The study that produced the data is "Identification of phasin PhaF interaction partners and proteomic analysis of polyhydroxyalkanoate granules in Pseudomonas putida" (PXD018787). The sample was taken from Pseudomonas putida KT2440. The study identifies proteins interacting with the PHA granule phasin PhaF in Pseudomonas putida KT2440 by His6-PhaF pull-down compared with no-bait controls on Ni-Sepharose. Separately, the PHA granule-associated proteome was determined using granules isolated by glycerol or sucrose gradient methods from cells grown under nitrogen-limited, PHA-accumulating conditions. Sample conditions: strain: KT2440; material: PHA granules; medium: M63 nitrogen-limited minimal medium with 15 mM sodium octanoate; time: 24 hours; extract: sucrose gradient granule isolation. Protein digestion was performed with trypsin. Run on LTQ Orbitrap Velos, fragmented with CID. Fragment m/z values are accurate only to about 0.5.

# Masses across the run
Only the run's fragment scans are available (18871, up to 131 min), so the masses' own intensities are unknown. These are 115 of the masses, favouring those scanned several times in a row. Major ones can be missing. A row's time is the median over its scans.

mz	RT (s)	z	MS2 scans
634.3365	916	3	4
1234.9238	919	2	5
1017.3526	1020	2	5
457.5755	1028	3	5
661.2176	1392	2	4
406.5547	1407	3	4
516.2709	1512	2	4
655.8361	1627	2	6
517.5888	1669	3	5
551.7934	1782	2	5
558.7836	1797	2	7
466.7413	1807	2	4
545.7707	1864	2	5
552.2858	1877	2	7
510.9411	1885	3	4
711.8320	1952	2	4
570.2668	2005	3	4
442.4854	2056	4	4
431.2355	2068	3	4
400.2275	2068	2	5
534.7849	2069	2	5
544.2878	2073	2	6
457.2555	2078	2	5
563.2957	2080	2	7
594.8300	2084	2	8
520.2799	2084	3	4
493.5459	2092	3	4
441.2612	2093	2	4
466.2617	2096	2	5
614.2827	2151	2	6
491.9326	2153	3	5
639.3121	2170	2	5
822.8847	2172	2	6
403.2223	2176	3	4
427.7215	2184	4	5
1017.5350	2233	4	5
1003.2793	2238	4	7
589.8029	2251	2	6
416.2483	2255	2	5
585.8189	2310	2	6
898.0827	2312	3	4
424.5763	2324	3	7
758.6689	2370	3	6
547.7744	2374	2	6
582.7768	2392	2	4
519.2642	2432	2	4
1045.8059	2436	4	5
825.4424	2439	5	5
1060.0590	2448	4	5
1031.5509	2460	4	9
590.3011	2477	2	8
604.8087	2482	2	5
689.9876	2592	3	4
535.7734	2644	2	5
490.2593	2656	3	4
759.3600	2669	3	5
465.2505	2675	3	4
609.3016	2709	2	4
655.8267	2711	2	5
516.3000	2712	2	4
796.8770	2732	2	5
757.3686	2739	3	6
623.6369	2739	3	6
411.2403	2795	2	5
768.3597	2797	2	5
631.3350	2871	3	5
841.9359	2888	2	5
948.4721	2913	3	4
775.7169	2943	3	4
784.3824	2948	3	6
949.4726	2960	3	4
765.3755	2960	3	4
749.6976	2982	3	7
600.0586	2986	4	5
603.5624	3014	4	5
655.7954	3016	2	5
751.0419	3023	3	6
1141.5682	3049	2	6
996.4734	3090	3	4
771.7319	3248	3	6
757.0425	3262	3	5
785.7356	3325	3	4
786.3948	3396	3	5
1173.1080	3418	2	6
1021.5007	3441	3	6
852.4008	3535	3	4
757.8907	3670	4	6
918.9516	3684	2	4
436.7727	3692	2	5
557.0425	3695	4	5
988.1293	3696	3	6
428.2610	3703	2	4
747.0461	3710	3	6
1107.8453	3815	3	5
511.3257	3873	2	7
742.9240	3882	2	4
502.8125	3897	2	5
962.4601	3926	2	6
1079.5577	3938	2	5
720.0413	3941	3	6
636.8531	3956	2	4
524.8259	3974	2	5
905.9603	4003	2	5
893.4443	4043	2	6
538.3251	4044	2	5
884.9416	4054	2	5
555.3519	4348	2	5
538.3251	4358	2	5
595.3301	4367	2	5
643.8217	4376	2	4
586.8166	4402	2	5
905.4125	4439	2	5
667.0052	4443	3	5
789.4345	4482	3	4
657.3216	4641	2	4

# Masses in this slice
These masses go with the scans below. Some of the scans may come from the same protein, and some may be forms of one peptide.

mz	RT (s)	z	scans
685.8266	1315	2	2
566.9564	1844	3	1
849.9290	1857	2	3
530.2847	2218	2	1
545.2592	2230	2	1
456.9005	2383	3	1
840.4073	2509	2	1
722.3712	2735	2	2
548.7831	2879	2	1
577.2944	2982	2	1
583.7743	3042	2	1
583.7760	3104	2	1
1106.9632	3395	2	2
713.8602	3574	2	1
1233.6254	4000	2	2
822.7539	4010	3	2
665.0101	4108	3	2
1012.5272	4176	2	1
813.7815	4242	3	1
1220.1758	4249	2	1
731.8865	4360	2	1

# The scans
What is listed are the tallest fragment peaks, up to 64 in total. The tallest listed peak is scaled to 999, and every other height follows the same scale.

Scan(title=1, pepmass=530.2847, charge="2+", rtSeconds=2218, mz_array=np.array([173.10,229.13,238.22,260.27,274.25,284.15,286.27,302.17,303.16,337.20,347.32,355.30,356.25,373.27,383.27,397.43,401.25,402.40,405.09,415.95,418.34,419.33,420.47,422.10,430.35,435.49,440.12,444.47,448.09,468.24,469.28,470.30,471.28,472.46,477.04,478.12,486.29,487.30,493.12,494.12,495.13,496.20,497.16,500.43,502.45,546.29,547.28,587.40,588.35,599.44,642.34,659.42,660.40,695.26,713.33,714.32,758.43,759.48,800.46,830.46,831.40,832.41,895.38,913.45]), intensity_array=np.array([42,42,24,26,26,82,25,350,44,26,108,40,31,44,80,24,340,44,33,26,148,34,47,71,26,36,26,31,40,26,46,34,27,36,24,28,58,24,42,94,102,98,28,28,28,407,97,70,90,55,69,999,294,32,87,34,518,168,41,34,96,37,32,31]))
Call: DGEVIQASLK, 99%
Ions assigned:
ion	m/z
y6	659.42
y7	758.43
y5	546.29
b3	302.17
b4	401.25
y6 isotope	660.40
y7 isotope	759.48
y4	418.34
y3	347.32
y5 isotope	547.28
b7	713.33
b3-H2O	284.15
b4-H2O	383.27
b6	642.34
a5	486.29
b4 isotope	402.40
a4	373.27
b2	173.10
b8	800.46
y4 isotope	419.33
b7 isotope	714.32
b9	913.45
y2	260.27

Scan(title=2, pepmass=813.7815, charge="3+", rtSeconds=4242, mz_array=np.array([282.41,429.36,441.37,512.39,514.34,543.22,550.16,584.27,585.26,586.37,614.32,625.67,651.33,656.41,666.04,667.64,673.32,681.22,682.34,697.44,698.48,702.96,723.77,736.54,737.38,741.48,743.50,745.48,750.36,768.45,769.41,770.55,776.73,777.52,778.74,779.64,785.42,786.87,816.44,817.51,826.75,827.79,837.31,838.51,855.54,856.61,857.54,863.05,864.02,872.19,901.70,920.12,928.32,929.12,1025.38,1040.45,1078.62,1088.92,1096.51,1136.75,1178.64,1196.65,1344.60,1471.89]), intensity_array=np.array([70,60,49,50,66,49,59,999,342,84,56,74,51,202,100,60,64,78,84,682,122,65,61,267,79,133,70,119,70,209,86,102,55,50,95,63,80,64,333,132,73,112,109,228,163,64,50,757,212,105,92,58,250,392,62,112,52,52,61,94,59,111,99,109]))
Call: APIFSATGAPPSVFAGLSALPAQLR, 99%
Ions assigned:
ion	m/z
y5	584.27
b19-H2O++	863.05
y6	697.44
y5 isotope	585.26
b9	816.44
b16++	736.54
b20++	928.32
y8-NH3	838.51
y7	768.45
y8	855.54
b9 isotope	817.51
y6 isotope	698.48
b8	745.48
b13	1196.65
b16	1471.89
b19++	872.19
y7 isotope	769.41
y8 isotope	856.61
b4	429.36
b13-H2O	1178.64
y11-H2O	1078.62

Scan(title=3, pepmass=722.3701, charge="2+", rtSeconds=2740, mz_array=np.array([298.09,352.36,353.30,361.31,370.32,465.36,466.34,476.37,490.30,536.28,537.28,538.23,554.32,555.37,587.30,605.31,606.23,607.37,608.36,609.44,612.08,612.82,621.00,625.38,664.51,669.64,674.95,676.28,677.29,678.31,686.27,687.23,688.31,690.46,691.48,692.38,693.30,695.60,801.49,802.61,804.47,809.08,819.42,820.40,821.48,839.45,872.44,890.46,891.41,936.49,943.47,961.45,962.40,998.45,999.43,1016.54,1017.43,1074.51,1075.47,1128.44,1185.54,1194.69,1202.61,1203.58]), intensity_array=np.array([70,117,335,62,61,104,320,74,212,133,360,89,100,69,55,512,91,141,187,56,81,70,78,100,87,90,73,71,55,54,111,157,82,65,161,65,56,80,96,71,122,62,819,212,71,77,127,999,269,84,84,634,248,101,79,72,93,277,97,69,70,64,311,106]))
Call: QIQLAATLDEEGR, 99%
Ions assigned:
ion	m/z
y8	890.46
y7	819.42
y9	961.45
y5	605.31
b5-NH3	537.28
b3-NH3	353.30
b4-NH3	466.34
y11	1202.61
y10	1074.51
y8 isotope	891.41
y9 isotope	962.40
y4	490.30
y7 isotope	820.40
b6-NH3	608.36
b6-H2O	607.37
b5-H2O	536.28
y8-H2O	872.44
b3-H2O	352.36
y11 isotope	1203.58
b4-H2O	465.36
b5	554.32
b6	625.38
y10 isotope	1075.47
y7-H2O	801.49
y5 isotope	606.23
b5-NH3 isotope	538.23
b9-H2O	936.49
y9-H2O	943.47
b8	839.45
y11-NH3	1185.54
b11-H2O	1194.69
y3	361.31
b3	370.32
b6-NH3 isotope	609.44
y5-H2O	587.30

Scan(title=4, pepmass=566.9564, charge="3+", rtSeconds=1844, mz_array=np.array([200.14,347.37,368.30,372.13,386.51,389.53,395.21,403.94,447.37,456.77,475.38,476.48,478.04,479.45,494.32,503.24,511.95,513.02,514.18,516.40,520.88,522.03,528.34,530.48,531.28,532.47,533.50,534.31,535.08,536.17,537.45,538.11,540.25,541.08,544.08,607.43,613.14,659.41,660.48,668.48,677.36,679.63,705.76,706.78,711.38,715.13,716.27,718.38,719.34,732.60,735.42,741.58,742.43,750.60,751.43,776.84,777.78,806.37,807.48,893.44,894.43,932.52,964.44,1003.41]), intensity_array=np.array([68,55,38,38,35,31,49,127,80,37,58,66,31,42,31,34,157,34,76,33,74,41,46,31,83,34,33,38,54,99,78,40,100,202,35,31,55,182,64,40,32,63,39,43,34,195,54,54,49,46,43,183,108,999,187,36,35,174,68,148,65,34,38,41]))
Call: AQAAHQQASM(ox)LAQSLK, 99%
Ions assigned:
ion	m/z
y14++	750.60
y13++	715.13
y14-H2O++	741.58
y6	659.41
b8 or y7	806.37
b10-H2O++	511.95
y8 or b9	893.44
b8++ or y7++	403.94
y8++ or b9++	447.37
b10++	520.88
b2	200.14
y6 isotope	660.48
y4	475.38
y3	347.37
b7-NH3	718.38
y5-H2O	528.34
b7	735.42
y9	964.44
b15++	776.84
b6	607.43

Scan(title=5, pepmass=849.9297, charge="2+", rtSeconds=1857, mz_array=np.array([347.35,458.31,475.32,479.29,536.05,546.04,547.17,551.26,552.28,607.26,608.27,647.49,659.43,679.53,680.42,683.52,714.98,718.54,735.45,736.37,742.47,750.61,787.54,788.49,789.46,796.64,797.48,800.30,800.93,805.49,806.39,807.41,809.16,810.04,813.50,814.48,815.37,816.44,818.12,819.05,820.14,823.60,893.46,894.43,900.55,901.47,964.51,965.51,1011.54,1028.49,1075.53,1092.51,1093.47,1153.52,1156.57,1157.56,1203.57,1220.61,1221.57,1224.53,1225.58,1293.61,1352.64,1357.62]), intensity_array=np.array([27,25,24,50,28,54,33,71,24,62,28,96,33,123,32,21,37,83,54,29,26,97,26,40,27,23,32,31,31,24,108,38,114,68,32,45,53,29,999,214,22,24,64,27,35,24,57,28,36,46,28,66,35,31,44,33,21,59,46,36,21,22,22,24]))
Same neutral mass as scan 4, in a different charge state and at about the same time. The peaks in common include that scan's b6, b7, y3, y4, y6, y9 and y14++.
Call: AQAAHQQASM(ox)LAQSLK, 99%
Ions assigned:
ion	m/z
y12++	679.53
y7 or b8	806.39
y14++	750.61
y10	1092.51
b6	607.26
y11	1220.61
y9	964.51
b7	735.45
b5	479.29
y11 isotope	1221.57
b12	1224.53
y10 isotope	1093.47
y6	659.43
b11	1153.52
b7 isotope	736.37
y10-NH3	1075.53
y9 isotope	965.51
b6 isotope	608.27
y3	347.35
y4-NH3	458.31
y4	475.32
y12	1357.62
b13	1352.64
b12 isotope	1225.58
y11-NH3	1203.57

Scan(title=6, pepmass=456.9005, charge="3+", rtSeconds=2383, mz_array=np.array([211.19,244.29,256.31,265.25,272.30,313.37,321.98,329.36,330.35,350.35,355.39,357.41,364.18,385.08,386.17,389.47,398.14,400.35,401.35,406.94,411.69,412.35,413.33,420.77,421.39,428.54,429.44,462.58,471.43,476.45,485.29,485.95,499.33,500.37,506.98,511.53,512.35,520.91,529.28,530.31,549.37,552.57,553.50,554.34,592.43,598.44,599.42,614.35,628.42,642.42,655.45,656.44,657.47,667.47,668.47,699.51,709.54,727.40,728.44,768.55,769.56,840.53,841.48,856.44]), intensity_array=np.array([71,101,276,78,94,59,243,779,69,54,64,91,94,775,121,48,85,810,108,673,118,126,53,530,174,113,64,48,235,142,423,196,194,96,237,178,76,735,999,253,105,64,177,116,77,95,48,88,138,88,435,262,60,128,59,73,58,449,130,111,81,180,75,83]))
Call: DM(ox)HITLIEAGPR, 99%
Ions assigned:
ion	m/z
y5	529.28
y4	400.35
y3	329.36
b9++	520.91
b7++	420.77
b6	727.40
b8++ or y9++	485.29
y5 isotope	530.31
y6++	321.98
b7	840.53
b8-H2O++ or y9-H2O++	476.45
b6 isotope	728.44
y4 isotope	401.35
b10++	549.37
y2	272.30
b5	614.35
y6	642.42
y8	856.44
y5++	265.25
b7 isotope	841.48
b6-H2O++	355.39

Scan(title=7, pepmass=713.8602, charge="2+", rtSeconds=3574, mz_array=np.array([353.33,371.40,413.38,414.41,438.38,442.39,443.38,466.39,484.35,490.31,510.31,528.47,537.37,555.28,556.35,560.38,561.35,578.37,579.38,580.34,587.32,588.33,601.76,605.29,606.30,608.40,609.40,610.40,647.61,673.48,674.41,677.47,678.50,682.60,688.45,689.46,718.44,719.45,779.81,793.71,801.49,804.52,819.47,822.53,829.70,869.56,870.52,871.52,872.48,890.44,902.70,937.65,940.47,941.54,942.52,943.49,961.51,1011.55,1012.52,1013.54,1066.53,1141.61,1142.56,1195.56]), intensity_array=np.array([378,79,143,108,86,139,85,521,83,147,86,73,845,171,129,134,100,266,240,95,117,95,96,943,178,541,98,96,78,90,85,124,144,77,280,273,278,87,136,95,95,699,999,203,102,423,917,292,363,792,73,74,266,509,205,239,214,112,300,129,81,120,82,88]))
Compared with scan 3, this peptide measures about 17.02 Da lighter. The peaks in common include that scan's y4, y5, y7, y8 and y9. Moved by the same mass: that scan's b3 to 353.33, b5 to 537.37, b6 to 608.40, b8 to 822.53.
Call: (pyro)-QIQLAATLDEEGR, 99%
Ions assigned:
ion	m/z
y7	819.47
y5	605.29
b5	537.37
y8	890.44
b8-H2O	804.52
b6	608.40
b4	466.39
b3	353.33
y6	718.44
y9-H2O	943.49
y9	961.51
b8	822.53
y5 isotope	606.30
y4	490.31
y5-H2O	587.32
b6 isotope	609.40
b11	1195.56
y6 isotope	719.45
a4	438.38
b10	1066.53
b9	937.65

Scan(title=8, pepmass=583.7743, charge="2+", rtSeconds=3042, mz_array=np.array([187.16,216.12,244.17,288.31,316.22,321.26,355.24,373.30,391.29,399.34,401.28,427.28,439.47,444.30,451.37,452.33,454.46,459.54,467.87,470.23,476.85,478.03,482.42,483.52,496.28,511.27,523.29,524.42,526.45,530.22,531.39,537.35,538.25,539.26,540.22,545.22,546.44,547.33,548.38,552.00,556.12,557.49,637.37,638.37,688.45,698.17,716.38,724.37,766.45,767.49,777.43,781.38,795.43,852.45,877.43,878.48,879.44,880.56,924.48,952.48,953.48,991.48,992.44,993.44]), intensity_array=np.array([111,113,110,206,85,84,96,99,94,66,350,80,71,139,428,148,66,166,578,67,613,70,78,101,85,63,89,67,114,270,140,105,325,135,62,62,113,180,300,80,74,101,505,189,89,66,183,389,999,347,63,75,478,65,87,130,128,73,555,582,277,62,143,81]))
Call: DVE(cam)EWYIR, 80% / (cam)-DVEEWYIR, 5%
Same sequence; the site is what is uncertain.
Ions assigned under the best match:
ion	m/z
y5	766.45
y6++	476.85
y6	952.48
y4	637.37
y3	451.37
b3	401.28
y5 isotope	767.49
y6 isotope	953.48
b4	530.22
y2	288.31
y4 isotope	638.37
b5	716.38
y3 isotope	452.33
b7	992.44
y7++	526.45
a2	187.16
a3	373.30
b7 isotope	993.44

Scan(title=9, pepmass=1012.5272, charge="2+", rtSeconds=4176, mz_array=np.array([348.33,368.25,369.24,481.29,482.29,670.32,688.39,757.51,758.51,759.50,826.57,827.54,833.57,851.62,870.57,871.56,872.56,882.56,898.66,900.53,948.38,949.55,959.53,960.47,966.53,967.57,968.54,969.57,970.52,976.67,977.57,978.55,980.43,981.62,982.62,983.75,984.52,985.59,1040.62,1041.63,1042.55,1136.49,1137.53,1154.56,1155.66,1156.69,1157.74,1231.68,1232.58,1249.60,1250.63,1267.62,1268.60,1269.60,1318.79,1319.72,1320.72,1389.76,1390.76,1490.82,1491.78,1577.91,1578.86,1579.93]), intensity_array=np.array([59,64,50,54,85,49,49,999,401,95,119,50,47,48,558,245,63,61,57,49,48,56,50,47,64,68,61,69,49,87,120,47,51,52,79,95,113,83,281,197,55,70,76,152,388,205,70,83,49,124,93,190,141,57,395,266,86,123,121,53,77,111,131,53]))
Call: FEAVSTAYDGIIPALLTDK, 99%
Ions assigned:
ion	m/z
y7	757.51
y8	870.57
y7 isotope	758.51
y12	1318.79
y11	1155.66
y10	1040.62
y12 isotope	1319.72
y8 isotope	871.56
y11 isotope	1156.69
y10 isotope	1041.63
b12	1267.62
b11	1154.56
b12 isotope	1268.60
y15 isotope	1578.86
b12-H2O	1249.60
y13	1389.76
y13 isotope	1390.76
b9	984.52
y15	1577.91
y9	983.75
b12-H2O isotope	1250.63
b9 isotope	985.59
b11-H2O	1136.49
b9-H2O	966.53
b3	348.33
y14	1490.82
b7-H2O	688.39

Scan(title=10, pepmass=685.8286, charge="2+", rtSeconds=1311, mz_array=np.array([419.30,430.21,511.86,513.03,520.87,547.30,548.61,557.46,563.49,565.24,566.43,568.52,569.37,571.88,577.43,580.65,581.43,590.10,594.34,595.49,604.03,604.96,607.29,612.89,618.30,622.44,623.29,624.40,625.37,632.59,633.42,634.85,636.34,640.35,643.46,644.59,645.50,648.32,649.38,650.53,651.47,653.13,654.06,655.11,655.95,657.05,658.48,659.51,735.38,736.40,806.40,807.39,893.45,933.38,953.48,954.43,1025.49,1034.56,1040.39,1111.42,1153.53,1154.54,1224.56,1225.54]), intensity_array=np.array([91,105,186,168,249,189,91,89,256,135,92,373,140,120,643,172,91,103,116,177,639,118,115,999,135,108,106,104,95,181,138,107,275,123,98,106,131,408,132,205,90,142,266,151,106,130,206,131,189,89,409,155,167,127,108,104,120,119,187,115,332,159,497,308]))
Compared with scan 5, this peptide measures about 328.20 Da lighter. Recurring here: that scan's b6, b7, b11 and b12. Shifted by that mass: that scan's y9 to 636.34 (y6 here).
Call: AQAAHQQASM(ox)LAQ, 90%
Ions assigned:
ion	m/z
b12++	612.89
b11++ or y11-H2O++	577.43
b12	1224.56
b8	806.40
b11	1153.53
b12 isotope	1225.54
y6	636.34
y12++	650.53
y5-H2O	547.30
b7	735.38
b10	1040.39
b9	893.45
b8 isotope	807.39
y5	565.24
y6-H2O	618.30
b6	607.29
b7 isotope	736.40

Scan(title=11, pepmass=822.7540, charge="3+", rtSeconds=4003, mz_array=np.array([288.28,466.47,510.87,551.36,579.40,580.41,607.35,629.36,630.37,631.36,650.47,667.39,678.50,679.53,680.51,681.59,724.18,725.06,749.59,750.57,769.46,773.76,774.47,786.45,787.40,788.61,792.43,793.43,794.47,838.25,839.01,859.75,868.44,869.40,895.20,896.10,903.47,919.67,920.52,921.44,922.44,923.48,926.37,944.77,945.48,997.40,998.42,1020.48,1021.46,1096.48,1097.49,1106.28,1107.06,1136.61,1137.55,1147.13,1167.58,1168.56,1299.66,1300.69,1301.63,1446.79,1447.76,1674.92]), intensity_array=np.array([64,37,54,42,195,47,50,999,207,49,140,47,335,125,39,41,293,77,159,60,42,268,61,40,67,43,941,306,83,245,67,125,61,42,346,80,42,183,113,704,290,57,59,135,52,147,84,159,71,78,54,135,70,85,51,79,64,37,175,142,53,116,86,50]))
Call: ALAPLIVAGNSEYFVEYPEDIR, 99%
Ions assigned:
ion	m/z
y5	629.36
y6	792.43
y7	921.44
y15++	895.20
b7	678.50
y6 isotope	793.43
b14++	724.18
y7 isotope	922.44
b15++ or y12++	773.76
b16++	838.25
y5 isotope	630.37
b6	579.40
b17++	919.67
b13	1299.66
b8	749.59
y8	1020.48
b13 isotope	1300.69
b13++ or a7	650.47
y19++	1106.28
y16++	944.77
b7 isotope	679.53
y14++	859.75
b14	1446.79
b14 isotope	1447.76
b12	1136.61
y8 isotope	1021.46
y9	1167.58
y2	288.28
b8 isotope	750.57
y8++	510.87
b16	1674.92
b6 isotope	580.41
b5	466.47
y9 isotope	1168.56

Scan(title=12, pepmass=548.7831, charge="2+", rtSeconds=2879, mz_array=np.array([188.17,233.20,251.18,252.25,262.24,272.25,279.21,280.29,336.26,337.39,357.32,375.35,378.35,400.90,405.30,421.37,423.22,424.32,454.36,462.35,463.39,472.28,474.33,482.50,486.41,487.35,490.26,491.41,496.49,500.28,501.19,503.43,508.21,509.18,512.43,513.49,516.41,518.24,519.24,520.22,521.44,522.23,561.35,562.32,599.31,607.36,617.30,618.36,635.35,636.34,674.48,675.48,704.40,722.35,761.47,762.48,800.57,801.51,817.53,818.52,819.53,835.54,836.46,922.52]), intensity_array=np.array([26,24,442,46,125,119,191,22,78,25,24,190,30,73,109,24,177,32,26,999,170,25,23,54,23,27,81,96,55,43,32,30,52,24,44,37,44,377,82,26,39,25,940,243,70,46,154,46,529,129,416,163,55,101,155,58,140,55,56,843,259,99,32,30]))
Call: DYGSLVSLSR, 99%
Ions assigned:
ion	m/z
y4	462.35
y5	561.35
y8	818.52
b6	635.35
a2	251.18
y6	674.48
b5-H2O	518.24
y8 isotope	819.53
y5 isotope	562.32
b2	279.21
y3	375.35
b4	423.22
y4 isotope	463.39
y6 isotope	675.48
y7	761.47
b6-H2O	617.30
y8-H2O	800.57
b6 isotope	636.34
y2	262.24
y5-H2O++	272.25
b4-H2O	405.30
b7	722.35
b8	835.54
y9++	491.41
b5-H2O isotope	519.24
b3	336.26
y7 isotope	762.48
b8-H2O	817.53
b7-H2O	704.40
a6	607.36
b6-H2O isotope	618.36
b4 isotope	424.32
b8 isotope	836.46
b9	922.52
y3-H2O	357.32

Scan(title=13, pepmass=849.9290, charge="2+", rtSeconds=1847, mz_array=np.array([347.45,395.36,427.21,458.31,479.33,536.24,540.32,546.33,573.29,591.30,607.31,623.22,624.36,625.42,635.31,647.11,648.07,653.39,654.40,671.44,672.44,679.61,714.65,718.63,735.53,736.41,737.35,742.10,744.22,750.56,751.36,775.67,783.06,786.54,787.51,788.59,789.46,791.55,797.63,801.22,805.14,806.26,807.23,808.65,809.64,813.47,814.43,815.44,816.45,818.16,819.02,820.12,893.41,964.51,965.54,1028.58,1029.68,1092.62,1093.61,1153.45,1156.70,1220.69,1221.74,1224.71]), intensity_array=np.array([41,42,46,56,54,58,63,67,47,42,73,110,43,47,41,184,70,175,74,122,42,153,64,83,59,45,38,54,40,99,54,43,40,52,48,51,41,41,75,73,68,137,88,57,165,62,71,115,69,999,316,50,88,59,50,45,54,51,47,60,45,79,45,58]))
The same precursor as scan 5 and at about the same time. The peaks in common include that scan's b7, b11, b12, y9, y10, y11, y12++ and y14++.
Call: AQAAHQQASM(ox)LAQSLK, 99%
Ions assigned:
ion	m/z
y12++	679.61
b8 or y7	806.26
y14++	750.56
y8 or b9	893.41
y11	1220.69
b6	607.31
y5	546.33
b11	1153.45
b7	735.53
y9	964.51
b12	1224.71
y4-NH3	458.31
b5	479.33
y10	1092.62
y11 isotope	1221.74

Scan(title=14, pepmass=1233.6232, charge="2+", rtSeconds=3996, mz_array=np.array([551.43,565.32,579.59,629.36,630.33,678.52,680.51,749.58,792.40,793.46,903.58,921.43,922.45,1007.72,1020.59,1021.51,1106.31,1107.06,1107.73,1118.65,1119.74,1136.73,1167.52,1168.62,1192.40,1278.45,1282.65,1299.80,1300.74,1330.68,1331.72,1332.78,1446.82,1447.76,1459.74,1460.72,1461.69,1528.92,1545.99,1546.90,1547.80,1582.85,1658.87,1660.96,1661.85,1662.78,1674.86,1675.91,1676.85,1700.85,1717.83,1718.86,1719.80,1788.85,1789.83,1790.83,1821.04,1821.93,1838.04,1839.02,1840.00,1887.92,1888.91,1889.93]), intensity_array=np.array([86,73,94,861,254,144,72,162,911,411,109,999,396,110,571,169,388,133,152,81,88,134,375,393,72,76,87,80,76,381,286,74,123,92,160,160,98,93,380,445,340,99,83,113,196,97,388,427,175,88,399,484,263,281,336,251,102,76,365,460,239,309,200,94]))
Same neutral mass as scan 11, in a different charge state and at about the same time. Shared peaks include scan 11's b14, b16, y5, y6, y7, y8, y9 and y19++.
Call: ALAPLIVAGNSEYFVEYPEDIR, 99%
Ions assigned:
ion	m/z
y7	921.43
y6	792.40
y5	629.36
y8	1020.59
y14 isotope	1718.86
b17 isotope	1839.02
y12	1546.90
b16 isotope	1675.91
y6 isotope	793.46
y14	1717.83
y7 isotope	922.45
b16	1674.86
y19++	1106.31
y10	1330.68
b15	1545.99
y9	1167.52
b17	1838.04
y12 isotope	1547.80
y15 isotope	1789.83
y16	1887.92
y10 isotope	1331.72
y15	1788.85
y5 isotope	630.33
y16 isotope	1888.91
y8 isotope	1021.51
b8	749.58
y11	1459.74
y11 isotope	1460.72
b7	678.52
b12	1136.73
b14	1446.82
y13	1660.96
b11	1007.72
b10-NH3	903.58
b17-NH3	1821.04
b6	579.59
b15-NH3	1528.92
b14 isotope	1447.76
y14-NH3	1700.85
b12-NH3	1119.74
b13-NH3	1282.65
a6	551.43
b12-H2O	1118.65
b13	1299.80
b17-NH3 isotope	1821.93
b13 isotope	1300.74

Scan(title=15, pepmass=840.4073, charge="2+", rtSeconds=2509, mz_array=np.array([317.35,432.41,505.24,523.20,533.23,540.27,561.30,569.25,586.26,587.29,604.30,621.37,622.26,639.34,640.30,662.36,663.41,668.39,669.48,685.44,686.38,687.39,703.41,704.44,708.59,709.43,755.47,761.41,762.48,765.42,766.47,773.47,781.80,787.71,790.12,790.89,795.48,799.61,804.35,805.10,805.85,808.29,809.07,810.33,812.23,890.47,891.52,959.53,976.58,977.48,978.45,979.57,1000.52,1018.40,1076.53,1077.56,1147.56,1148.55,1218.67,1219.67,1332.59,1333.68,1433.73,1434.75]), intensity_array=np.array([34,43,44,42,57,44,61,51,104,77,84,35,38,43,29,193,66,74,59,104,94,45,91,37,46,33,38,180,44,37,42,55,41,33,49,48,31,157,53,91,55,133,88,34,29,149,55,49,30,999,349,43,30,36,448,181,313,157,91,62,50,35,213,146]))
Call: VM(ox)TNAAVSEVTEDGLK, 99%
Ions assigned:
ion	m/z
y9	977.48
y10	1076.53
y9 isotope	978.45
y11	1147.56
y14	1433.73
y6	662.36
y10 isotope	1077.56
y7	761.41
y11 isotope	1148.55
y8	890.47
y14 isotope	1434.75
b7-H2O	685.44
b6-H2O	586.26
y12	1218.67
b7	703.41
b6	604.30
y6 isotope	663.41
y12 isotope	1219.67
y5	561.30
b5	533.23
b8-NH3	773.47
y13	1332.59
y9-H2O	959.53
a5	505.24
y4	432.41
b7 isotope	704.44
b10	1018.40
y13 isotope	1333.68
y3	317.35
b10-H2O	1000.52

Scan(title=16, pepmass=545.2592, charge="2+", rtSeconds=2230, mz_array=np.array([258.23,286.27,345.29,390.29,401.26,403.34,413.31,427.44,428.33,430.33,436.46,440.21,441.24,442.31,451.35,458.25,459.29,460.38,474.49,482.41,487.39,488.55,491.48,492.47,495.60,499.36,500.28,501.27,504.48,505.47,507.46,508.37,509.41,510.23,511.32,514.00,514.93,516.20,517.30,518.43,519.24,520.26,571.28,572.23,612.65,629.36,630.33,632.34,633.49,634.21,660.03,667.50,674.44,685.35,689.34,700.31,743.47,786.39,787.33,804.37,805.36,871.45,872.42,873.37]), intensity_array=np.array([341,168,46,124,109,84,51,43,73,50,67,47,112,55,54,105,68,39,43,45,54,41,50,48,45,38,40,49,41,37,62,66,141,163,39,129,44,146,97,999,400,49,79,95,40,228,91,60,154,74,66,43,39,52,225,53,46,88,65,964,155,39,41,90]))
Call: (cam)-DIDGLETNR, 45% / D(cam)IDGLETNR, 30%
Same sequence; the site is what is uncertain.
Ions assigned under the best match:
ion	m/z
y7	804.37
y4	519.24
a2	258.23
y6	689.34
b2	286.27
y7 isotope	805.36
y3	390.29
b3	401.26
b4	458.25
y7-H2O	786.39
b5	571.28
y5	632.34
b6	700.31
y4 isotope	520.26
y4-H2O	501.27
b4-H2O	440.21

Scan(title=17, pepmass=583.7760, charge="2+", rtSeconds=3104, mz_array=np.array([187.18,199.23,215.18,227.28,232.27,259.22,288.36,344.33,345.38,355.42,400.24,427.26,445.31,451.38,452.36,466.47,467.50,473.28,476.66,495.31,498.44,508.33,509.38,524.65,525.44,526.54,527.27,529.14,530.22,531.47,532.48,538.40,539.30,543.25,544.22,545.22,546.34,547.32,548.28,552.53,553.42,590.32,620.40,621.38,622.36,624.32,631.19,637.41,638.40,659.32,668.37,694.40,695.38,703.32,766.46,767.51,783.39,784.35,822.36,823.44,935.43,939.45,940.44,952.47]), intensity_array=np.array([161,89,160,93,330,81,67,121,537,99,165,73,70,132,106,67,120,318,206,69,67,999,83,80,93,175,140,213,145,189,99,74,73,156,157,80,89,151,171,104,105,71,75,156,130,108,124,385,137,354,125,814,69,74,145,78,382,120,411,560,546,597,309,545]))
Call: unidentified

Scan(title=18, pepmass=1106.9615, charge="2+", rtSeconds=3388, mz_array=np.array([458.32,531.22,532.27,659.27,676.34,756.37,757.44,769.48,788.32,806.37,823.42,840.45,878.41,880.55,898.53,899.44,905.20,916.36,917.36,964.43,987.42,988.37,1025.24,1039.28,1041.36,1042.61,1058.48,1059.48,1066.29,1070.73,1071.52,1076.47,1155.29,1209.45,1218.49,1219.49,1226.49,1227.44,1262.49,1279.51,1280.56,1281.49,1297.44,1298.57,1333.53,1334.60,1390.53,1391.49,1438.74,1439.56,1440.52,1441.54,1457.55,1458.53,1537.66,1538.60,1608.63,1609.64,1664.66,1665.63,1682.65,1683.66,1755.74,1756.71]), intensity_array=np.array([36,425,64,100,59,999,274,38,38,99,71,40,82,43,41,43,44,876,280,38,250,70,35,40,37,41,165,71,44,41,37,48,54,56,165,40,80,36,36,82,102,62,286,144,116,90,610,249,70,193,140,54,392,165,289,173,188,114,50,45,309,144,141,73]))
Call: DDNIFAFGDC(cam)AAC(cam)PQPGSDR, 90%
Ions assigned:
ion	m/z
y7	756.37
y8	916.36
y13	1390.53
y5	531.22
b13	1457.55
b15	1682.65
y14	1537.66
b12	1297.44
y8 isotope	917.36
y7 isotope	757.44
y9	987.42
y13 isotope	1391.49
b13-H2O	1439.56
y15	1608.63
y14 isotope	1538.60
b13 isotope	1458.53
y11	1218.49
y10	1058.48
b12 isotope	1298.57
b15 isotope	1683.66
y16	1755.74
y12	1333.53
y15 isotope	1609.64
b12-NH3	1280.56
y6 or b6-NH3	659.27
b7-NH3	806.37
y12 isotope	1334.60
b12-H2O	1279.51
y16++	878.41
b11	1226.49
y16 isotope	1756.71
b7	823.42
y10 isotope	1059.48
y9 isotope	988.37
y5 isotope	532.27
b12-NH3 isotope	1281.49
b6	676.34
b11-NH3	1209.45
b10	1155.29
b15-H2O	1664.66
y8-NH3	899.44
b8	880.55
y11 isotope	1219.49
y14++	769.48
y10-NH3	1041.36
b11 isotope	1227.44
b4	458.32

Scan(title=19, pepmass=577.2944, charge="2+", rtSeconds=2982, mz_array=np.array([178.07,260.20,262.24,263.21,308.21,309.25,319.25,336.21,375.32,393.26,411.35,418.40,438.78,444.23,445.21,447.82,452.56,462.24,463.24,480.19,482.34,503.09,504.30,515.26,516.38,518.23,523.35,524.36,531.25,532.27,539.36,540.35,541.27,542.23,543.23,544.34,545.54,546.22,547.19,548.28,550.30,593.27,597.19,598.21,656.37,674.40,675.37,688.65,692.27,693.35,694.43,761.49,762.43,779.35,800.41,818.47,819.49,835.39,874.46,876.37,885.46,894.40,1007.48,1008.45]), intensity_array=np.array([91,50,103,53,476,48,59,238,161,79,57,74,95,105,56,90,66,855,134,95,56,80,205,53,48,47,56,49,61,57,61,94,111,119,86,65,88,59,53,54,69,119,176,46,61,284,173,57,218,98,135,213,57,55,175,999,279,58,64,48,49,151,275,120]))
Compared with scan 12, this peptide measures about 57.02 Da heavier. Recurring here: that scan's y2, y3, y4, y6, y7 and y8. Shifted by that mass: scan 12's b2 to 336.21, b3 to 393.26, b4 to 480.19, b6 to 692.27, b7 to 779.35.
Call: (cam)-DYGSLVSLSR, 50% / D(cam)YGSLVSLSR, 20%
Same sequence; the site is what is uncertain.
Ions assigned under the best match:
ion	m/z
y8	818.47
y4	462.24
a2	308.21
y6	674.40
y8 isotope	819.49
b2	336.21
b6	692.27
y7	761.49
y3	375.32
y4 isotope	463.24
b5	593.27
y4-H2O	444.23
y2	262.24
b6 isotope	693.35
b4	480.19
b3	393.26
b8-H2O	874.46
y6-H2O	656.37
y7 isotope	762.43
b7	779.35

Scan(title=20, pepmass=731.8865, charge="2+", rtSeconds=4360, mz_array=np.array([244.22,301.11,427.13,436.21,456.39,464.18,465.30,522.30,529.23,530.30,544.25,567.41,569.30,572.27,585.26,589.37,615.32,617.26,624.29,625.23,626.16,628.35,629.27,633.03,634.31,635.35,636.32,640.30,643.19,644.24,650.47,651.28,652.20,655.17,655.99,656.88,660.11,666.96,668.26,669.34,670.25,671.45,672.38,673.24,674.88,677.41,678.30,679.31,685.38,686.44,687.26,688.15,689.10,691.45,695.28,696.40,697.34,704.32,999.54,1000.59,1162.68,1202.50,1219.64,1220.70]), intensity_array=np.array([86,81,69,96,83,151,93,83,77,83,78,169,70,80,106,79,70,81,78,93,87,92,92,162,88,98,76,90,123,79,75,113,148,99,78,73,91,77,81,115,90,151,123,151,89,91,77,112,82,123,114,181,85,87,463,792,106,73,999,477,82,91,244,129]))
Call: DANYPWFILVPK, 90%
Ions assigned:
ion	m/z
y8	999.54
y8 isotope	1000.59
b10	1219.64
b4	464.18
b10 isotope	1220.70
a4	436.21
b10-NH3	1202.50
y2	244.22
y4	456.39
y9	1162.68
b3	301.11
b5-NH3	544.25
y5	569.30

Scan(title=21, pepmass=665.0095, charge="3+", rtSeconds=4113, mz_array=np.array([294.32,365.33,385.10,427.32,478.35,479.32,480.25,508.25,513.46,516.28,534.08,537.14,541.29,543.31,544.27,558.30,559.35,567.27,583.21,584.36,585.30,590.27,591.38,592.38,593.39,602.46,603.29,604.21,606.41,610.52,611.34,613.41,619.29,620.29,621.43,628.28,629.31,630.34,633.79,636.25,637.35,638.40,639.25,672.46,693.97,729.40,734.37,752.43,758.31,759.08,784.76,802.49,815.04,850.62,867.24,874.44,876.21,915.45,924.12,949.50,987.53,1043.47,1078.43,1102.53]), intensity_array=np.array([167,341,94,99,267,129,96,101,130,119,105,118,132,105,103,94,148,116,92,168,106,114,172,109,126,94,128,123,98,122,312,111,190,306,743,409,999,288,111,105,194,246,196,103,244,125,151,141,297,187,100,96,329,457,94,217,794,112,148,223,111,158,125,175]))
Call: EIPADIIYEDDQILAFK, 99%
Ions assigned:
ion	m/z
y15++	876.21
y10++	621.43
b15++	850.62
y3	365.33
b14++	815.04
b13++	758.31
y4	478.35
y8	949.50
y5	591.38
y2	294.32
y12++ or b7-H2O	734.37
b7	752.43
y9	1078.43
b8	915.45
b5-H2O	508.25

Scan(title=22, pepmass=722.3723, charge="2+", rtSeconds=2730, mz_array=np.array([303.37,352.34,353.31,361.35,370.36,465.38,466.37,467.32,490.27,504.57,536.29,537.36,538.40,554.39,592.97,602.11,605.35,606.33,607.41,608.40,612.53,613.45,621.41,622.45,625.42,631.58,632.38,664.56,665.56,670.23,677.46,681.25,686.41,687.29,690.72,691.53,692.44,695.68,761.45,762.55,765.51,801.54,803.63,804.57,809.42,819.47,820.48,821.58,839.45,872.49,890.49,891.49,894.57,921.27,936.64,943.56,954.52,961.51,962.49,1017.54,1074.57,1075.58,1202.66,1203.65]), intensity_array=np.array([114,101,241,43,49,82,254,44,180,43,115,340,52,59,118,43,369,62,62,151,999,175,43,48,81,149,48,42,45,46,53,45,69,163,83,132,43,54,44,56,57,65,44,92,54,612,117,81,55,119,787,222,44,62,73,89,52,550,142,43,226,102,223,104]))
Same precursor as scan 3 and at about the same time. Shared peaks include that scan's y3, y4, y5, y7, y8, y9, y10 and y11.
Call: QIQLAATLDEEGR, 99%
Ions assigned:
ion	m/z
y8	890.49
y7	819.47
y9	961.51
y5	605.35
b5-NH3	537.36
b4-NH3	466.37
b3-NH3	353.31
y10	1074.57
y11	1202.66
y8 isotope	891.49
y4	490.27
b6-NH3	608.40
y9 isotope	962.49
y8-H2O	872.49
y11-H2O++	592.97
y7 isotope	820.48
b5-H2O	536.29
y11 isotope	1203.65
y10 isotope	1075.58
b3-H2O	352.34
y9-H2O	943.56
b4-H2O	465.38
b6	625.42
b9-H2O	936.64
y7-H2O	801.54
y5 isotope	606.33
b5	554.39
b8	839.45
b5-NH3 isotope	538.40
b9	954.52
b3	370.36
b4-NH3 isotope	467.32
y3	361.35

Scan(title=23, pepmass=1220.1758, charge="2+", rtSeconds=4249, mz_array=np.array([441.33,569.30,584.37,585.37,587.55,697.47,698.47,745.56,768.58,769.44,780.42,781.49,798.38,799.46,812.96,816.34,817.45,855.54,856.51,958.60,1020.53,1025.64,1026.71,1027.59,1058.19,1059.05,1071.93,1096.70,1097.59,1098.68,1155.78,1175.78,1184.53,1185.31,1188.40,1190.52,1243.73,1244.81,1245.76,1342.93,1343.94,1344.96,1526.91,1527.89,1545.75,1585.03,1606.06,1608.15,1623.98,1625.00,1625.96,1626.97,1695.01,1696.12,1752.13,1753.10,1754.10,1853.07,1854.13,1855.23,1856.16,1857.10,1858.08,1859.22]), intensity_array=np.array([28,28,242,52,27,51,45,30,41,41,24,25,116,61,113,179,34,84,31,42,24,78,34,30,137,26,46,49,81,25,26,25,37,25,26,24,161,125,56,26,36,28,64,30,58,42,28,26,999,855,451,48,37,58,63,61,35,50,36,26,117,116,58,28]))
The same neutral mass as scan 2, in a different charge state and at about the same time. Shared peaks include scan 2's b8, b9, y5, y6, y7 and y8.
Call: APIFSATGAPPSVFAGLSALPAQLR, 90%
Ions assigned:
ion	m/z
y16	1623.98
y16 isotope	1625.00
y5	584.37
b9	816.34
y12	1243.73
y12 isotope	1244.81
b20	1856.16
b9-H2O	798.38
b20 isotope	1857.10
y16++	812.96
y8	855.54
b12	1097.59
y10	1025.64
y15	1526.91
y18	1752.13
y18 isotope	1753.10
y5 isotope	585.37
y6	697.47
y19	1853.07
y11	1096.70
y7	768.58
y17	1695.01
y19 isotope	1854.13
y10 isotope	1026.71
b9 isotope	817.45
y8 isotope	856.51
b8	745.56
y15 isotope	1527.89
b6-H2O	569.30
y16-H2O	1606.06
y13	1342.93
b12 isotope	1098.68

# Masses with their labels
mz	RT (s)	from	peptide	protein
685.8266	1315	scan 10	AQAAHQQASM(ox)LAQ	ndh
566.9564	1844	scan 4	AQAAHQQASM(ox)LAQSLK	ndh
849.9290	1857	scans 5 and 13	AQAAHQQASM(ox)LAQSLK	ndh
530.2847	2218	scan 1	DGEVIQASLK	ndh
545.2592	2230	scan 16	(cam)-DIDGLETNR (only a guess)	ndh, if the peptide is right
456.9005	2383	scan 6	DM(ox)HITLIEAGPR	ndh
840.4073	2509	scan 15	VM(ox)TNAAVSEVTEDGLK	ndh
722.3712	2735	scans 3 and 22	QIQLAATLDEEGR	ndh
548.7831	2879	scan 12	DYGSLVSLSR	ndh
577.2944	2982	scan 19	(cam)-DYGSLVSLSR (uncertain)	ndh, if the peptide is right
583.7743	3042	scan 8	DVE(cam)EWYIR (site uncertain)	-
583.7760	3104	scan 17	unknown	-
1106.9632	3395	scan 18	DDNIFAFGDC(cam)AAC(cam)PQPGSDR	ndh
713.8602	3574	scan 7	(pyro)-QIQLAATLDEEGR	ndh
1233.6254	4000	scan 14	ALAPLIVAGNSEYFVEYPEDIR	Adhesin (Q88PT3)
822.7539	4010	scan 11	ALAPLIVAGNSEYFVEYPEDIR	Adhesin (Q88PT3)
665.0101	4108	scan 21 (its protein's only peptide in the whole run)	EIPADIIYEDDQILAFK	hinT (rests on one peptide)
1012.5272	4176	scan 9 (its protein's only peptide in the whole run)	FEAVSTAYDGIIPALLTDK	Amino acid ABC transporter, periplasmic amino acid-binding protein (Q88D05) (rests on one peptide)
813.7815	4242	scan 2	APIFSATGAPPSVFAGLSALPAQLR	Adhesin (Q88PT3)
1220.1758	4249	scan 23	APIFSATGAPPSVFAGLSALPAQLR	Adhesin (Q88PT3)
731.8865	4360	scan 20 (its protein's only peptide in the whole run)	DANYPWFILVPK	HIT domain-containing protein (Q88NK0) (rests on one peptide)

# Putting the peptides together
- Scans 1, 3, 4, 5, 6, 7, 10, 12, 13, 15, 18 and 22: 8 peptides of NADH dehydrogenase (ndh, Q88Q70). These scans cover residues 90-102, 205-216, 240-255, 258-267, 304-323, 329-344 and 359-368 of its 431 residues. Scans 16 and 19 may belong here too.
- Scans 2, 11, 14 and 23: 2 peptides of Adhesin (PP_0765, Q88PT3). These scans cover residues 326-372 of its 628 residues.